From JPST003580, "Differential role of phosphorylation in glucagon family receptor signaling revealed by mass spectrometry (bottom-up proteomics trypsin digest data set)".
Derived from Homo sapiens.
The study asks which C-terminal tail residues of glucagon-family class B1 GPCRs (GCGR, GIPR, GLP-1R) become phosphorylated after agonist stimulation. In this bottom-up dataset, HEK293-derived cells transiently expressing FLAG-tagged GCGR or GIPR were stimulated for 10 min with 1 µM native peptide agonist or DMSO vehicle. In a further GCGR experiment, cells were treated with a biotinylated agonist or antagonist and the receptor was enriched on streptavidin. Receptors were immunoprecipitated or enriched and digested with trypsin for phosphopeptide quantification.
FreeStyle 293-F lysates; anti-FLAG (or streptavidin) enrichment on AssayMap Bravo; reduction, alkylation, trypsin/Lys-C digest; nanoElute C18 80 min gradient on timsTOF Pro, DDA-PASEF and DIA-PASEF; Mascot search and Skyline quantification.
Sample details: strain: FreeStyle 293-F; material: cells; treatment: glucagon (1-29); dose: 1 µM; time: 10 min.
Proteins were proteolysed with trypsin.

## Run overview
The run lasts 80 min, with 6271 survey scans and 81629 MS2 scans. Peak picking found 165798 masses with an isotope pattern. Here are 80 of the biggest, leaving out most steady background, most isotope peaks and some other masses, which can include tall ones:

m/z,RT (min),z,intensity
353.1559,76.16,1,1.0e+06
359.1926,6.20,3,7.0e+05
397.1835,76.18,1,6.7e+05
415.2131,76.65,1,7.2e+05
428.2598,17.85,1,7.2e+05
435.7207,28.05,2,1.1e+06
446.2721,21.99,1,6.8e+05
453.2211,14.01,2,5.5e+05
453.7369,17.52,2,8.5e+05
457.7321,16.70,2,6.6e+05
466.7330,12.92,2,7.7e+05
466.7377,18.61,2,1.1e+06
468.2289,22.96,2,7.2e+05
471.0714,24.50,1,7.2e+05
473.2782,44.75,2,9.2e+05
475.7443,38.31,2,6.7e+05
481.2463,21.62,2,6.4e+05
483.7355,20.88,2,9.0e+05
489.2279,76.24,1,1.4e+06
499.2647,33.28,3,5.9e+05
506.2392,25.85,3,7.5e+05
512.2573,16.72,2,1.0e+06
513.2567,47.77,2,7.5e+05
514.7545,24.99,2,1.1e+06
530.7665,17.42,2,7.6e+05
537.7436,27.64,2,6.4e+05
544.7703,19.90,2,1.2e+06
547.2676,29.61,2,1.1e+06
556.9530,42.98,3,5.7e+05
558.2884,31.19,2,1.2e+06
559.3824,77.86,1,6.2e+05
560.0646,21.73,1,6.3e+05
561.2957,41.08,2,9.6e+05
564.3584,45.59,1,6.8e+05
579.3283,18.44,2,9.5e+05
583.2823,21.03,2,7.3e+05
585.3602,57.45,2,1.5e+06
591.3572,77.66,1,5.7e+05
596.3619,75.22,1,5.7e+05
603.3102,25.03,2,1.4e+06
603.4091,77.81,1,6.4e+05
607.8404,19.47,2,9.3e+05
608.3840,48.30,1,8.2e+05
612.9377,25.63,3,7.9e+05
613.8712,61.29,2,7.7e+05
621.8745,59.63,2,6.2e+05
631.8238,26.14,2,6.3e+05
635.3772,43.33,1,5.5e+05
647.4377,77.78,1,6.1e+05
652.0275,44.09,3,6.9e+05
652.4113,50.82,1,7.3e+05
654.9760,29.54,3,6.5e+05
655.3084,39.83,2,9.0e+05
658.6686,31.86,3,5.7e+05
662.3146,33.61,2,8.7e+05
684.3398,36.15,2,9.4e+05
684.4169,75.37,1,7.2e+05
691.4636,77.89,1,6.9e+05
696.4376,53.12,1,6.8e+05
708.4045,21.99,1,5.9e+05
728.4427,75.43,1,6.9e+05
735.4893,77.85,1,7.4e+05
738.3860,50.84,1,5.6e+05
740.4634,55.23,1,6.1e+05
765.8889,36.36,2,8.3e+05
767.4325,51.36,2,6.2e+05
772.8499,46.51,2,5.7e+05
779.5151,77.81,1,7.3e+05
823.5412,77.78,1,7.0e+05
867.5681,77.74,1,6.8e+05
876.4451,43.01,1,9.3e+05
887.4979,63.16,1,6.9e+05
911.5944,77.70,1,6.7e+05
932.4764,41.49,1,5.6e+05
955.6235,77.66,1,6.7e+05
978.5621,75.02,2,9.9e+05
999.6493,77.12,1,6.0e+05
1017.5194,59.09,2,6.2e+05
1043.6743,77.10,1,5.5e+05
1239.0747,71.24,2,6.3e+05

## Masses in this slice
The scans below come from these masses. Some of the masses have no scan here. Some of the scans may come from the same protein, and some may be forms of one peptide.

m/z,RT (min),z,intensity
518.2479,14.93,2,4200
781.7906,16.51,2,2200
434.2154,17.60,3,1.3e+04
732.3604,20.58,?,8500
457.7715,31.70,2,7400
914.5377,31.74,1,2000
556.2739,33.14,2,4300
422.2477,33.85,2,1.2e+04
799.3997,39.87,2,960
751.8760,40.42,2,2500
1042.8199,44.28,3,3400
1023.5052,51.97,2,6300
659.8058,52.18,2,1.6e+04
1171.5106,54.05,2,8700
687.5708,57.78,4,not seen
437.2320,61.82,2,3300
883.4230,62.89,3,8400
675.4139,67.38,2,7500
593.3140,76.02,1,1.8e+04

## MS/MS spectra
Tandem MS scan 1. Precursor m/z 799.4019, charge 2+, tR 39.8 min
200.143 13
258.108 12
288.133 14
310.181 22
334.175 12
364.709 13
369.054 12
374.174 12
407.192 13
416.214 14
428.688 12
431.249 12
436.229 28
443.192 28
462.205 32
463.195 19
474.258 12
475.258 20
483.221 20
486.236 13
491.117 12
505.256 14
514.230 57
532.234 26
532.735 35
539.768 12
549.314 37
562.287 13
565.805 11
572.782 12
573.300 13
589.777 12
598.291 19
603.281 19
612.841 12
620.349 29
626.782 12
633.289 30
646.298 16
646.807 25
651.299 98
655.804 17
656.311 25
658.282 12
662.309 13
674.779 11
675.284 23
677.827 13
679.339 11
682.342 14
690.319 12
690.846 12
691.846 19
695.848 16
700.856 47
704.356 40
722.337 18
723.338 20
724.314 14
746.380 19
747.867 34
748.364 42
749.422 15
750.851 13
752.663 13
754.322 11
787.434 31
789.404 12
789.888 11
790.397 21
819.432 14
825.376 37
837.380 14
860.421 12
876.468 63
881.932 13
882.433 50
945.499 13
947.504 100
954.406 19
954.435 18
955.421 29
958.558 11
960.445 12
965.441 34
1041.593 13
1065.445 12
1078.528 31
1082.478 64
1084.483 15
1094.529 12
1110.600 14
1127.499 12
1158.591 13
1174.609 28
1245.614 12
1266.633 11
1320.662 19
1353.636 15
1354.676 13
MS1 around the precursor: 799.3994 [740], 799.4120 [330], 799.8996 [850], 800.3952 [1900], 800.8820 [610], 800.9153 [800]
Suggested sequence: ALHNLAQQAPEFSAT
Match confidence: very high
Next best: none close
Protein: Tubulin-specific chaperone D (TBCD, Q9BTW9)
Peaks accounted for:
y6 651.299
y7 722.337
b4 436.229
b5 549.314
b6 620.349
b8 876.468
b9 947.504
b9^2 474.258
b12 1320.662
b13^2 704.356
y4-H2O 407.192
y6-H2O 633.289
y9-H2O 960.445
b13-NH3^2 695.848
precursor-H2O^2 790.397

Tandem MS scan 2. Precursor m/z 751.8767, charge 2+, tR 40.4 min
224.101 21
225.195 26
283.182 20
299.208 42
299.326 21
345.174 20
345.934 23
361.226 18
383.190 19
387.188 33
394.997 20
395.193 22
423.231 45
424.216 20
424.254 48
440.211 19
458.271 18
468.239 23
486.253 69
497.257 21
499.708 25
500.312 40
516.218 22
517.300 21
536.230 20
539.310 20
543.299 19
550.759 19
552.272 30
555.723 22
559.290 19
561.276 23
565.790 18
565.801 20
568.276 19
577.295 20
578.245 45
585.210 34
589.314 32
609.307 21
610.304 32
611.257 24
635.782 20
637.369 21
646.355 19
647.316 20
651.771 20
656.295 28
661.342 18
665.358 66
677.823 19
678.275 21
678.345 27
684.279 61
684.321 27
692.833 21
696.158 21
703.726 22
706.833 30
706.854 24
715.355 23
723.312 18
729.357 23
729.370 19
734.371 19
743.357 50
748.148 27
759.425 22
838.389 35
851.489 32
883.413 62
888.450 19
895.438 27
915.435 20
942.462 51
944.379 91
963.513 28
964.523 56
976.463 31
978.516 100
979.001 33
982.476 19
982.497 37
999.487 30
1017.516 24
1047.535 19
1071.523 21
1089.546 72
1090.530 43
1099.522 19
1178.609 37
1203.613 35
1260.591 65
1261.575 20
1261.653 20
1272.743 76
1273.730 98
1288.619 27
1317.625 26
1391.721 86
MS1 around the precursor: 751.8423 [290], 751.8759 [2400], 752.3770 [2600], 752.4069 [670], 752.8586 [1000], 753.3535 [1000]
Suggested sequence: LKGDFNYLEEFK
Match confidence: moderate
Next best: none close
Protein: Spatacsin (SPG11, Q96JI7), if the peptide is right
Peaks accounted for:
y3 423.231
y4 552.272
y5 665.358
y7 942.462
y8 1089.546
y10 1261.575
b3 299.208
y8-H2O 1071.523
b5-H2O 543.299
precursor-NH3^2 743.357

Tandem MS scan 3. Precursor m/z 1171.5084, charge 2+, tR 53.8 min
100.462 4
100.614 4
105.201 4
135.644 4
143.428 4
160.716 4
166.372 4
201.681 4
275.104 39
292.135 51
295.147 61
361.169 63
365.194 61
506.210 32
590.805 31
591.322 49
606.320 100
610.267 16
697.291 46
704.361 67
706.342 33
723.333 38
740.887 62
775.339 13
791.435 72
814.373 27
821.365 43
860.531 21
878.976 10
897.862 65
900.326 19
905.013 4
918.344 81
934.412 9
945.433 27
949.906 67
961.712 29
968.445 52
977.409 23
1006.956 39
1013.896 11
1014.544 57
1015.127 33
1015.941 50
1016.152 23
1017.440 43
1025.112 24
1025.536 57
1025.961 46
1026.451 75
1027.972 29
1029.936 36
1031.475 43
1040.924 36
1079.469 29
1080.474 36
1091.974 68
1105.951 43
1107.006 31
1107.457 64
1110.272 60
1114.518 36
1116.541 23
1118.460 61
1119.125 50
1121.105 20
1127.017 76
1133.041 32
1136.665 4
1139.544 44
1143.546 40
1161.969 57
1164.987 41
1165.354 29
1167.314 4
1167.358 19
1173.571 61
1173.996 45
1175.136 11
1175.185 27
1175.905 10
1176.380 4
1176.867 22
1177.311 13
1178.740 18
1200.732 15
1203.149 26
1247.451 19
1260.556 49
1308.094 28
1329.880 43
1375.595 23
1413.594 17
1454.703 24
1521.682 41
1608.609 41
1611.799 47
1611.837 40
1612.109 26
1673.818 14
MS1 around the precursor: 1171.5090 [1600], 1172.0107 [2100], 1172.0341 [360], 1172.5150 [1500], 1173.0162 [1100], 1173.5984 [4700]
Suggested sequence: SPQPPVEEEDEHFDDTVVC[+57.0215]L
Match confidence: low
Next best: none close
Protein: Heterogeneous nuclear ribonucleoprotein U (HNRNPU, Q00839), if the peptide is right
Peaks accounted for:
y2 292.135
y5 591.322
y6 706.342
y7 821.365
y8 968.445
y18^2 1079.469
b6 606.320
b18^2 1025.961
b19^2 1105.951
b18-NH3^2 1017.440

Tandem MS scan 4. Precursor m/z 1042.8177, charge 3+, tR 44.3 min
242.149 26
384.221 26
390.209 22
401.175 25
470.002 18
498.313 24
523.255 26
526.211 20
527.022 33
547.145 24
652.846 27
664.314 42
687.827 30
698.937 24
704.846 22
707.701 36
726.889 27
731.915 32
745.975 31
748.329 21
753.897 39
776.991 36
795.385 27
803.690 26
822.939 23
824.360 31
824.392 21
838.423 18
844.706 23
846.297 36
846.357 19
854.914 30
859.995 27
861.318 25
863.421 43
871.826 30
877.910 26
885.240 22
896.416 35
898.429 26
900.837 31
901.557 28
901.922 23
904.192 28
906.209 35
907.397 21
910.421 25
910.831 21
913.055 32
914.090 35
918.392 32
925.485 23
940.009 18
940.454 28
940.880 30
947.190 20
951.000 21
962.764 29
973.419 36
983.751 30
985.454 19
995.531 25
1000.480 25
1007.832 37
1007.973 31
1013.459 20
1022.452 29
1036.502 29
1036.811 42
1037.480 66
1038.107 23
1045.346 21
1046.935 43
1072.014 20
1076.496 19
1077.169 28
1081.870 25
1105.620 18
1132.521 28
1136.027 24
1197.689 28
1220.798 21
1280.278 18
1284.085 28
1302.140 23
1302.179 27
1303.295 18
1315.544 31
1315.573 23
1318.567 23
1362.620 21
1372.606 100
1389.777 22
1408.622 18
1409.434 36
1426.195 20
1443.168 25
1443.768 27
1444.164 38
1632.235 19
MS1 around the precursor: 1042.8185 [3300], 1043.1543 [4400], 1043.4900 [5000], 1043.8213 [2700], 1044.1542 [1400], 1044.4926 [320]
Suggested sequence: LQAALDDEEAGGRPAMEPGNGSLDLGGDSAGR
Match confidence: low
Next best: none close
Protein: Heterogeneous nuclear ribonucleoprotein U (HNRNPU, Q00839), if the peptide is right
Peaks accounted for:
y4 390.209
y24^2 1136.027
y27^2 1315.573
y30^2 1443.168
b2 242.149
b4 384.221
b9 985.454
b17^2 877.910
precursor-H2O^3 1036.811

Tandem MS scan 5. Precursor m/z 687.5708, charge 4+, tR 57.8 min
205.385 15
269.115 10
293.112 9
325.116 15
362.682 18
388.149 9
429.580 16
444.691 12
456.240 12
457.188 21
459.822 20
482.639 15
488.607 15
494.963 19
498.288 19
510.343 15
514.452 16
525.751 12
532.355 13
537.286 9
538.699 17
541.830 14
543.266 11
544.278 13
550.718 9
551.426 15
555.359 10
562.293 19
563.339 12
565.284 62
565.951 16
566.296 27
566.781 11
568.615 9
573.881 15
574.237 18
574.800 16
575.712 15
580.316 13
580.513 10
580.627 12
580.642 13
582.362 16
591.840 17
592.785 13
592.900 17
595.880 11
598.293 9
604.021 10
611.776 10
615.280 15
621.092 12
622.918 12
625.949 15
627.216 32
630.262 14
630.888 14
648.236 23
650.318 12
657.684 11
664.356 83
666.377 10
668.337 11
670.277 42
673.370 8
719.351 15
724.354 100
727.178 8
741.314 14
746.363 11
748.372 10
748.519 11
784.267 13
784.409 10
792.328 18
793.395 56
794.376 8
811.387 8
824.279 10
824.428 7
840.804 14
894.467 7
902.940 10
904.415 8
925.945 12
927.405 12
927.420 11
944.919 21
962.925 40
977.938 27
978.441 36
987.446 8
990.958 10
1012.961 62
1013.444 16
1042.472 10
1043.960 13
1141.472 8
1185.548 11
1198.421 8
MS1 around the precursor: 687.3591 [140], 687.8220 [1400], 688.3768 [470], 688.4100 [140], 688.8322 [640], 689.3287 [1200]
Suggested sequence: RGFGFVEFEDPRDADDAVYELDGK
Match confidence: high
Next best: none close
Protein: Serine/arginine-rich splicing factor 5 (SRSF5, Q13243)
Peaks accounted for:
y6 724.354
y6^2 362.682
y8 894.467
y16^2 904.415
y17^2 977.938
y18^2 1042.472
b5 565.284
b6 664.356
b7 793.395
b12^2 719.351
b16^2 927.405
b17^2 962.925
y21-NH3^2 1185.548
PRDADD internal 670.277
y17^2 13C 978.441

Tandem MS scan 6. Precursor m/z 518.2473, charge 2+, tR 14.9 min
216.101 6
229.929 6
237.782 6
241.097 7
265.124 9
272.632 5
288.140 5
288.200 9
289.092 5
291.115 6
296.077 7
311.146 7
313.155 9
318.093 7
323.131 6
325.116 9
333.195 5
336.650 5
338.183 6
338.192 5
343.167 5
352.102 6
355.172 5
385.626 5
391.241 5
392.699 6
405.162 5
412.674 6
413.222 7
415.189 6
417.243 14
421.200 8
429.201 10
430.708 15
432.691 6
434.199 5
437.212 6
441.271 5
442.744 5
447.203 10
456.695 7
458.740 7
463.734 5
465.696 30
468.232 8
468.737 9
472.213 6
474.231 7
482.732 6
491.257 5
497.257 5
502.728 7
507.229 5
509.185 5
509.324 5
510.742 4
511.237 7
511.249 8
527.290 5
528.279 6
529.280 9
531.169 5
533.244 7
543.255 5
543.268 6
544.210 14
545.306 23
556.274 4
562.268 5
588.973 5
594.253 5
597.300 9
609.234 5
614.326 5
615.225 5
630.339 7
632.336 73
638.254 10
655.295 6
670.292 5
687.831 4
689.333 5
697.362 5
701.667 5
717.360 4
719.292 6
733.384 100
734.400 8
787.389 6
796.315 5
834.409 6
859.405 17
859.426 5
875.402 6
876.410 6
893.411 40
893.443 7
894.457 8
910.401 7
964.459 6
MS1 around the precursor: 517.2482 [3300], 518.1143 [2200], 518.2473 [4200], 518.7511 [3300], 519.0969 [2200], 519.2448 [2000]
Suggested sequence: AAC[+57.0215]TSQELR
Match confidence: very high
Next best: none close
Protein: RNA-binding protein 14 (RBM14, Q96PK6)
Peaks accounted for:
y2 288.200
y3 417.243
y4 545.306
y5 632.336
y6 733.384
y7 893.411
y7^2 447.203
y8 964.459
y8^2 482.732
y4-H2O 527.290
y4-NH3 528.279
y5-H2O 614.326
y7-H2O 875.402
y7-H2O 13C 876.410

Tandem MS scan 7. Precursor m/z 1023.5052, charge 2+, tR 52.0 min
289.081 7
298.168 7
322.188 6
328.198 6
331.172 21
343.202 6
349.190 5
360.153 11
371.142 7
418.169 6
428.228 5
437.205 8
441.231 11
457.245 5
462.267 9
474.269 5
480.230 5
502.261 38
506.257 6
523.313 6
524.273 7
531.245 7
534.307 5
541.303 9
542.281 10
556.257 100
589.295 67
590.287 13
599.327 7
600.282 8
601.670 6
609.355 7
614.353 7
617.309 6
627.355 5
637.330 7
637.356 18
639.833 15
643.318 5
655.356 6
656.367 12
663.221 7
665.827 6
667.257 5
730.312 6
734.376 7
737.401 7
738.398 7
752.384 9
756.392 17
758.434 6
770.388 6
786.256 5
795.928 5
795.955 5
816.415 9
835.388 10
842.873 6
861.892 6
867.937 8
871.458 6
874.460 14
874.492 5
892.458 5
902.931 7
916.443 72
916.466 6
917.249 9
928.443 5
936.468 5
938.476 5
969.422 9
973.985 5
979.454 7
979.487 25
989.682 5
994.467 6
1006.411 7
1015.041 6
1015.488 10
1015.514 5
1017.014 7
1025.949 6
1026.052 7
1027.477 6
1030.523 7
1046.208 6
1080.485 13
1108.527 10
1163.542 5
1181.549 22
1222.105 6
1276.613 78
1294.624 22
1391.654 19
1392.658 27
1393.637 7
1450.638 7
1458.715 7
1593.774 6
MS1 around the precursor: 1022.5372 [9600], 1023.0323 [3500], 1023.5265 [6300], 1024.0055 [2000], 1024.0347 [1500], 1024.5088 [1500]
Suggested sequence: TLPETLDPAEYNISPETR
Match confidence: very high
Next best: none close
Protein: NADH dehydrogenase [ubiquinone] 1 beta subcomplex subunit 4 (NDUFB4, O95168)
Peaks accounted for:
y4 502.261
y5 589.295
y7 816.415
y8 979.487
y9 1108.527
y10^2 590.287
y11 1276.613
y12 1391.654
y16^2 916.443
b4 441.231
b5 542.281
b6 655.356
b7 770.388
b9 938.476
b5-H2O 524.273
b6-H2O 637.356
b7-H2O 752.384
PETLD internal 556.257
y12 13C 1392.658

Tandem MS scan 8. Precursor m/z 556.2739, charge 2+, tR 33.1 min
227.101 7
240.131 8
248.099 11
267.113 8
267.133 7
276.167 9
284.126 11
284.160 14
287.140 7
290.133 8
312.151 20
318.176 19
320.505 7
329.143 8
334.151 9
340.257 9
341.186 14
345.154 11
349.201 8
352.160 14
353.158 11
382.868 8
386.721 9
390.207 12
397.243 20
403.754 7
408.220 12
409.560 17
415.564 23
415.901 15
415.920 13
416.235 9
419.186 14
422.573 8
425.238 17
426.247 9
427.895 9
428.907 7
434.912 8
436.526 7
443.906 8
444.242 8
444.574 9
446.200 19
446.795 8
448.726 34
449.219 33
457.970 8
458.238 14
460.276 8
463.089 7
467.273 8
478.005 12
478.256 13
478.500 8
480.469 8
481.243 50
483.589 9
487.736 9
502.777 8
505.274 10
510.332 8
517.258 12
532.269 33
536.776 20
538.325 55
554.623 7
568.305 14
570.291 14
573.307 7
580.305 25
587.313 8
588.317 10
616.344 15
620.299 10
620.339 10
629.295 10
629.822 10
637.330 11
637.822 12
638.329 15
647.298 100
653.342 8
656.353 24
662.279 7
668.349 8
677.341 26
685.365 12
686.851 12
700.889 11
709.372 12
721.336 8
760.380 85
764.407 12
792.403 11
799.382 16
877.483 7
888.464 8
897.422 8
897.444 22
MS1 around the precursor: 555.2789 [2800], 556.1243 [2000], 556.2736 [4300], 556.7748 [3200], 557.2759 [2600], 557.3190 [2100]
Suggested sequence: DVHLDLEDR
Match confidence: very high
Next best: none close
Protein: Serine palmitoyltransferase 1 (SPTLC1, O15269)
Peaks accounted for:
y3 419.186
y4 532.269
y5 647.298
y6 760.380
y7 897.444
y7^2 449.219
b3 352.160
b3-H2O 334.151

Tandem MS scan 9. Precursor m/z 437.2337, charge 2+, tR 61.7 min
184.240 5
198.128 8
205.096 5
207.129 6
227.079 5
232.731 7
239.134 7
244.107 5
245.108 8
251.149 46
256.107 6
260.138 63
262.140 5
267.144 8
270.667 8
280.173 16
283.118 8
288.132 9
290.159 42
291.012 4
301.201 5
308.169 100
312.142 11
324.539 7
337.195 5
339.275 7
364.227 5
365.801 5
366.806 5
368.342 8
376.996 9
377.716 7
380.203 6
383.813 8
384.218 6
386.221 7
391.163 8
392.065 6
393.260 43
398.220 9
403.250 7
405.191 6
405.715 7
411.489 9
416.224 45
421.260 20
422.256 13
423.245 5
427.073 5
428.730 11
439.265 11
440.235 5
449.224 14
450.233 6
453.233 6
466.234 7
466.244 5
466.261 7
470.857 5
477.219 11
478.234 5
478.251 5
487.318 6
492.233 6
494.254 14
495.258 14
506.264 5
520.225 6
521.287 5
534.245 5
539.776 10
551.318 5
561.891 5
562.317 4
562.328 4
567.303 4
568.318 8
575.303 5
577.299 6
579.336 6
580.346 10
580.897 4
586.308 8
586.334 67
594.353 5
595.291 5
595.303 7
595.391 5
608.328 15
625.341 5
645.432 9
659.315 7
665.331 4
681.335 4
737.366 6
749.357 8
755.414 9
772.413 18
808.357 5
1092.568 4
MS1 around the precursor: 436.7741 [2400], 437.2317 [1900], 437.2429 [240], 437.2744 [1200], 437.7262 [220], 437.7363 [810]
Suggested sequence: TWGLHLF
Match confidence: high
Next best: none close
Protein: Lactadherin (MFGE8, Q08431)
Peaks accounted for:
y3 416.224
y5 586.334
y6 772.413
b2 288.132
b5 595.303
y3-H2O 398.220
b4-H2O 440.235
b5-H2O 577.299
a2 260.138
a5 567.303
GLH internal 308.169
WGLH internal 494.254

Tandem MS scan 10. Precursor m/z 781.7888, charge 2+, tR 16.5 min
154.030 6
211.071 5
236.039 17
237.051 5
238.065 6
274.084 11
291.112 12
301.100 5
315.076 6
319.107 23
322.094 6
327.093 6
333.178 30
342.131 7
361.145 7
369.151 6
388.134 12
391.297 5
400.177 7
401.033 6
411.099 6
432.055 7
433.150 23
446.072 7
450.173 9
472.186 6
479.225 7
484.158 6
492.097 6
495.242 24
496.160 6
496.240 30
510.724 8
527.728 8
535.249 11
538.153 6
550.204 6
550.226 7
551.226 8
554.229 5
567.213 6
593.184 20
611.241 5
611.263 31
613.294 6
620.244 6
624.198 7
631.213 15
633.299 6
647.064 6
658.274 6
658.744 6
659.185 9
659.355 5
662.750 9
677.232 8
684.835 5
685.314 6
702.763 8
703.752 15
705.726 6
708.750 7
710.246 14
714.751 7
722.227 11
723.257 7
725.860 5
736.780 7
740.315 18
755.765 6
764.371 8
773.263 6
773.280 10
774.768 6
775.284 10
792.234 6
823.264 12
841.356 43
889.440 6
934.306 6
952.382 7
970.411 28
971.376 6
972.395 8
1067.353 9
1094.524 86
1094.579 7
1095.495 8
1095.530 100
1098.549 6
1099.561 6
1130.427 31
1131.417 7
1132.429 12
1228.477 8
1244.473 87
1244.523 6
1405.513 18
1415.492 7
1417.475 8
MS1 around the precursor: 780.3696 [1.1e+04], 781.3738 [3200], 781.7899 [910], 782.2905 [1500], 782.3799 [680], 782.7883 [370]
Suggested sequence: [+57.0215]-TC[+57.0215]NC[+57.0215]ETEDYGEK
Match confidence: high
Next best: none close
Protein: Heterogeneous nuclear ribonucleoprotein U (HNRNPU, Q00839)
Peaks accounted for:
y3 333.178
y4 496.240
y5 611.263
y6 740.315
y7 841.356
y8 970.411
y9 1130.427
y10 1244.473
y11^2 702.763
b2 319.107
b3 433.150
b4 593.184
b5 722.227
b6 823.264
b8 1067.353
y8-H2O 952.382
b2-H2O 301.100
b7-H2O 934.306
a2 291.112
precursor-NH3^2 773.280

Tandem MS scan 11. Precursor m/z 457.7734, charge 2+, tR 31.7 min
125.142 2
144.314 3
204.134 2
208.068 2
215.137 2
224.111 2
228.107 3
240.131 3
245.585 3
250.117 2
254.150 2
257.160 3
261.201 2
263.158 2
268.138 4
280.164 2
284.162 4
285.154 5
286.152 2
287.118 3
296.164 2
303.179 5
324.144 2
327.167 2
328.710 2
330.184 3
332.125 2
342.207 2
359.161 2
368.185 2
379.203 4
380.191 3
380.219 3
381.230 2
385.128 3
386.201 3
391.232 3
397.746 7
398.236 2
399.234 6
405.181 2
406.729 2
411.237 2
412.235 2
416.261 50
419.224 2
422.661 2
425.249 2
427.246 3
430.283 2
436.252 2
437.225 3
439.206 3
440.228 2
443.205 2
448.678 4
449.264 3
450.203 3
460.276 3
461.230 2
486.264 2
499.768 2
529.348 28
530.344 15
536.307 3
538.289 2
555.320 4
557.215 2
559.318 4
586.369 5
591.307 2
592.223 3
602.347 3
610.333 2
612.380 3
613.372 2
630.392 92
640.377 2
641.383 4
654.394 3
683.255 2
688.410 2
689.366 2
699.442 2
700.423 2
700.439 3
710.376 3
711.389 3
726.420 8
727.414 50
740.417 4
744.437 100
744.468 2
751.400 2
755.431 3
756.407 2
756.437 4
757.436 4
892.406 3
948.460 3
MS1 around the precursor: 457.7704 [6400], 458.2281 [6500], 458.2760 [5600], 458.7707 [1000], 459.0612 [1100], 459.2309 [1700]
Suggested sequence: [+57.0215]-LNTLLQR
Match confidence: high
Next best: none close
Protein: Heterogeneous nuclear ribonucleoprotein U (HNRNPU, Q00839) (or a close relative)
Peaks accounted for:
y2 303.179
y3 416.261
y4 529.348
y5 630.392
y6 744.437
b2 285.154
b3 386.201
b5 612.380
b6 740.417
y2-NH3 286.152
y3-NH3 399.234
y5-NH3 613.372
y6-H2O 726.420
y6-NH3 727.414
a2 257.160
precursor-NH3^2 449.264
TL internal 215.137

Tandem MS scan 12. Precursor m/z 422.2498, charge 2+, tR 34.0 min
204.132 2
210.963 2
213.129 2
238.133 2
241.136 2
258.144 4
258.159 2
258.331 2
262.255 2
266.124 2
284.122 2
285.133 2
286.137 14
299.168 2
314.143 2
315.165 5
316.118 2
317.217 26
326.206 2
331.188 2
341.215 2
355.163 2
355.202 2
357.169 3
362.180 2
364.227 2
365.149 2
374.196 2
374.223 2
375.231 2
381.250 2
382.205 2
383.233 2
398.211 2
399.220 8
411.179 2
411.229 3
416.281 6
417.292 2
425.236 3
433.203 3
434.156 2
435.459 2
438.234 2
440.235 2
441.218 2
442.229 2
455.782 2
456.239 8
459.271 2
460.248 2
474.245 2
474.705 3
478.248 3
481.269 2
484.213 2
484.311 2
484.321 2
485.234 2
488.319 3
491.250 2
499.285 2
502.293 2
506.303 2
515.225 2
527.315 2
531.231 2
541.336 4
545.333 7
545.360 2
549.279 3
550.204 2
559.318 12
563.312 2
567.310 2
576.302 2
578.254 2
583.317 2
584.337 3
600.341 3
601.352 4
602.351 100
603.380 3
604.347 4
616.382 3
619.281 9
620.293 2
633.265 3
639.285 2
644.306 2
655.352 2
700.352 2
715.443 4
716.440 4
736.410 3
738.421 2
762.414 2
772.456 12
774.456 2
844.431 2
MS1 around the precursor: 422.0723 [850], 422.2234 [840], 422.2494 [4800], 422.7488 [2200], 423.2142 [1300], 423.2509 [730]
Suggested sequence: AGIGEVLGK
Match confidence: very high
Next best: none close
Protein: Barrier-to-autointegration factor (BANF1, O75531)
Peaks accounted for:
y2 204.132
y3 317.217
y4 416.281
y5 545.333
y6 602.351
y7 715.443
y8 772.456
b4 299.168
y5-H2O 527.315
y6-H2O 584.337
GEV internal 286.137
IGEV internal 399.220

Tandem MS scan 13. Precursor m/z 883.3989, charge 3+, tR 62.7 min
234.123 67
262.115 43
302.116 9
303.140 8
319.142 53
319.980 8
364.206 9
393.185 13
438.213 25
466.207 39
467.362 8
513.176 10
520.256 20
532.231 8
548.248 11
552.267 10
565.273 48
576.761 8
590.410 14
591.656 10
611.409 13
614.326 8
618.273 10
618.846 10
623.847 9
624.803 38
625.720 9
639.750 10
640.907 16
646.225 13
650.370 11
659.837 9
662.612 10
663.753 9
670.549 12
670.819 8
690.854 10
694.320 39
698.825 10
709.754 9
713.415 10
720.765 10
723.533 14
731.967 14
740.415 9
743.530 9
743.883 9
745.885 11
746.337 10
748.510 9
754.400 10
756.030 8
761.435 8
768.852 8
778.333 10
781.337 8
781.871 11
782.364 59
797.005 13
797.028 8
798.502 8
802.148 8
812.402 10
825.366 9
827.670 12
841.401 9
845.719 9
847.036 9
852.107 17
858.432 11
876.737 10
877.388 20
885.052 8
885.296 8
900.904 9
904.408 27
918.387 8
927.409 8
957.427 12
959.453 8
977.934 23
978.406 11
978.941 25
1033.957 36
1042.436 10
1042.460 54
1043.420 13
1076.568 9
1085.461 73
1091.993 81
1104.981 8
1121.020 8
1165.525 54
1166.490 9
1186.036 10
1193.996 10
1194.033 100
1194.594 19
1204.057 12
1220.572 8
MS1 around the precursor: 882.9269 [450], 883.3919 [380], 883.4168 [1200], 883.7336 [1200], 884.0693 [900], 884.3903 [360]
Suggested sequence: [+57.0215]-GFGFVEFEDPRDADDAVYELDGK
Match confidence: low
Next best: none close
Protein: Serine/arginine-rich splicing factor 5 (SRSF5, Q13243), if the peptide is right
Peaks accounted for:
y14^2 782.364
y16^2 904.408
y17^2 977.934
y18^2 1042.460
y19^2 1091.993
y21^2 1194.033
b2 262.115
b3 319.142
b4 466.207
b5 565.273
b6 694.320
b7 841.401
b9 1085.461
b20^2 1165.525
y18-NH3^2 1033.957
a2 234.123
a4 438.213
precursor-H2O^3 877.388

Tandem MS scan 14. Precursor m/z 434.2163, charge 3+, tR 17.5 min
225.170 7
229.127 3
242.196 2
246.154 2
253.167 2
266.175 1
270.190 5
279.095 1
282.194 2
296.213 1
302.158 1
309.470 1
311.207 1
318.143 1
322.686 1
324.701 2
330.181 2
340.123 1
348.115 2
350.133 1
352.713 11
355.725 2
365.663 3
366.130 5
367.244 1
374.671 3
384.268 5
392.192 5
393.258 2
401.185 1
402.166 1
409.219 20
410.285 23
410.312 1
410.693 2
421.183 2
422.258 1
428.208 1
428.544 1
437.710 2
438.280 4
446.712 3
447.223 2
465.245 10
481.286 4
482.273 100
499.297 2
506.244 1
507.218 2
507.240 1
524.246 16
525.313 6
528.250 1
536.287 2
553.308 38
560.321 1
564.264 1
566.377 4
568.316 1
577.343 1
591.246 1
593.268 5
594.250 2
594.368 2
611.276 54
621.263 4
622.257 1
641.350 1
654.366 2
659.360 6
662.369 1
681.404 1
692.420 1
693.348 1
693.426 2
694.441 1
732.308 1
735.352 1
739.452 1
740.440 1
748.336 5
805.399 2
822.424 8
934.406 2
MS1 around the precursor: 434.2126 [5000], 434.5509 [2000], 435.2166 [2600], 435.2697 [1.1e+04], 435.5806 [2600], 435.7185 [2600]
Suggested sequence: RLPDAHSDYAR
Match confidence: very high
Next best: none close
Protein: RNA-binding protein 14 (RBM14, Q96PK6)
Peaks accounted for:
y2 246.154
y3 409.219
y4 524.246
y5 611.276
y6 748.336
y6^2 374.671
y8 934.406
b2 270.190
b3 367.244
b4 482.273
b5 553.308
b8^2 446.712
b9^2 528.250
y2-NH3 229.127
y3-NH3 392.192
y4-NH3 507.218
y5-H2O 593.268
y5-NH3 594.250
y6-H2O^2 365.663
y7-H2O^2 401.185
y10-NH3^2 564.264
b2-NH3 253.167
b4-NH3 465.245
b5-NH3 536.287
b8-H2O^2 437.710
a2 242.196
a5 525.313
precursor-H2O^3 428.208
precursor-NH3^3 428.544
DY internal 279.095
HSD internal 340.123
DYA internal 350.133
SDY internal 366.130
PDAH internal 421.183

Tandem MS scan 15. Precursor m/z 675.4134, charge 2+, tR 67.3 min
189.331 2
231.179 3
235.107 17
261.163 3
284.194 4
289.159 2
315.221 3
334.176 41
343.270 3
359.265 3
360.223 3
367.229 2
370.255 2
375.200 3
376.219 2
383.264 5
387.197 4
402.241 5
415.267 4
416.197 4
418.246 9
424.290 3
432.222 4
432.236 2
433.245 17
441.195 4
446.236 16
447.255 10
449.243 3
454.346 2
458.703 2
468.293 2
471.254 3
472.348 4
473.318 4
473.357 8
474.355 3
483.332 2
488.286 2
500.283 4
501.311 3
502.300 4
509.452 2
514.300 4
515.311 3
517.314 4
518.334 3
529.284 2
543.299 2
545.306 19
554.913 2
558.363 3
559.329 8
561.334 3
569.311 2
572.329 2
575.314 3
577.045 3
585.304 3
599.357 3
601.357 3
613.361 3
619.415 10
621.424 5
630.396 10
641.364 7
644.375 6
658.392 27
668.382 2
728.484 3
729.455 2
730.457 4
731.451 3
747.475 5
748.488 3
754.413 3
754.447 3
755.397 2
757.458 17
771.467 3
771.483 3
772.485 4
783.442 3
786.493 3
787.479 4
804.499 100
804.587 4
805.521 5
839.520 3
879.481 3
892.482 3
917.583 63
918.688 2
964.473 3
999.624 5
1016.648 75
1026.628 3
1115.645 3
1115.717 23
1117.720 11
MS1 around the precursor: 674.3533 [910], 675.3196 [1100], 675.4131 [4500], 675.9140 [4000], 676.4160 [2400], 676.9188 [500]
Suggested sequence: AYVVLGQFLVLK
Match confidence: very high
Next best: none close
Protein: Barrier-to-autointegration factor (BANF1, O75531)
Peaks accounted for:
y3 359.265
y4 472.348
y5 619.415
y6 747.475
y7 804.499
y8 917.583
y9 1016.648
y10 1115.717
y10^2 558.363
b2 235.107
b3 334.176
b4 433.245
y6-NH3 730.457
y7-NH3 787.479
y9-NH3 999.624
LGQF internal 446.236
QFLV internal 488.286

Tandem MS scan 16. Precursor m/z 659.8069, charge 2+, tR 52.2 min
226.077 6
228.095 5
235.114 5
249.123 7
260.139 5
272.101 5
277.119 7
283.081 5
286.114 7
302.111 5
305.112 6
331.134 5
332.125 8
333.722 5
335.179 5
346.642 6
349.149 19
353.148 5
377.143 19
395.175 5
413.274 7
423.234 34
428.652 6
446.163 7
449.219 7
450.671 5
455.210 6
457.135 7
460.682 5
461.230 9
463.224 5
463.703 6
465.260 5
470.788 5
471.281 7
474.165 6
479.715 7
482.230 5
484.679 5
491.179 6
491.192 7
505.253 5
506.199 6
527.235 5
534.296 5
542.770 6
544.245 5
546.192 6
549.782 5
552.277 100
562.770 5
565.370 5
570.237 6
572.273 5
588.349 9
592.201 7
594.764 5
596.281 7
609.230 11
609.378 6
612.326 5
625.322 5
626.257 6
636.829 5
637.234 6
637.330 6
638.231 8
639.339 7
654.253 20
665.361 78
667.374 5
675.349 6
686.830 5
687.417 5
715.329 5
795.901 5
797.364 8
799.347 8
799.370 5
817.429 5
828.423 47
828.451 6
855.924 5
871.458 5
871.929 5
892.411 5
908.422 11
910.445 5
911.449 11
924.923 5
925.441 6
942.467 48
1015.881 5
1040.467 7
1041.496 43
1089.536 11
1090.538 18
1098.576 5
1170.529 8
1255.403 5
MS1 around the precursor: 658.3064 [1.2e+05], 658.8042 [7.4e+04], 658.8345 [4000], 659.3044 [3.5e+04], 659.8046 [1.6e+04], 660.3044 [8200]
Suggested sequence: [+57.0215]-GDFNYLEEFK
Match confidence: very low
Next best: none close
Protein: Spatacsin (SPG11, Q96JI7), if the peptide is right
Peaks accounted for:
y3 423.234
y4 552.277
y5 665.361
y6 828.423
y7 942.467
y8 1089.536
b3 377.143
b4 491.192
b5 654.253
y7-NH3 925.441
y7-NH3^2 463.224
b4-NH3 474.165
b5-NH3 637.234
a3 349.149

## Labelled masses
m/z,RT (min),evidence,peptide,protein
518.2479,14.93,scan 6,AAC[+57.0215]TSQELR,RBM14
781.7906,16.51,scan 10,[+57.0215]-TC[+57.0215]NC[+57.0215]ETEDYGEK,HNRNPU
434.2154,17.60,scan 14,RLPDAHSDYAR,RBM14
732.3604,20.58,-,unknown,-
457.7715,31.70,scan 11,[+57.0215]-LNTLLQR,HNRNPU (or a close relative)
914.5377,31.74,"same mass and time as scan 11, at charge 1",[+57.0215]-LNTLLQR,HNRNPU (or a close relative)
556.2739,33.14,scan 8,DVHLDLEDR,SPTLC1
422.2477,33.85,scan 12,AGIGEVLGK,BANF1
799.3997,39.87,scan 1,ALHNLAQQAPEFSAT,TBCD
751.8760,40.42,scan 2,LKGDFNYLEEFK (uncertain),"SPG11, if the peptide is right"
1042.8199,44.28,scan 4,LQAALDDEEAGGRPAMEPGNGSLDLGGDSAGR (uncertain),"HNRNPU, if the peptide is right"
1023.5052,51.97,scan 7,TLPETLDPAEYNISPETR,NDUFB4
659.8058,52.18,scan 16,[+57.0215]-GDFNYLEEFK (only a guess),"SPG11, if the peptide is right"
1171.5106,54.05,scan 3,SPQPPVEEEDEHFDDTVVC[+57.0215]L (only a guess),"HNRNPU, if the peptide is right"
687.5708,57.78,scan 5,RGFGFVEFEDPRDADDAVYELDGK,SRSF5
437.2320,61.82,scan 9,TWGLHLF,MFGE8
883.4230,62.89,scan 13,[+57.0215]-GFGFVEFEDPRDADDAVYELDGK (only a guess),"SRSF5, if the peptide is right"
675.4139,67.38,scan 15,AYVVLGQFLVLK,BANF1
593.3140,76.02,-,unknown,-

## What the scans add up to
- Scans 6 and 14: 2 peptides of RNA-binding protein 14 (RBM14, Q96PK6). These scans cover residues 88-96 and 637-647 of its 669 residues.
- Scans 10 and 11: 2 peptides of Heterogeneous nuclear ribonucleoprotein U (HNRNPU, Q00839). These scans cover residues 388-399 and 552-558 of its 825 residues. 1 of the peptides could also come from a close relative. Scans 3 and 4 may belong here too.
- Scans 12 and 15: 2 peptides of Barrier-to-autointegration factor (BANF1, O75531). These scans cover residues 24-32 and 42-53 of its 89 residues.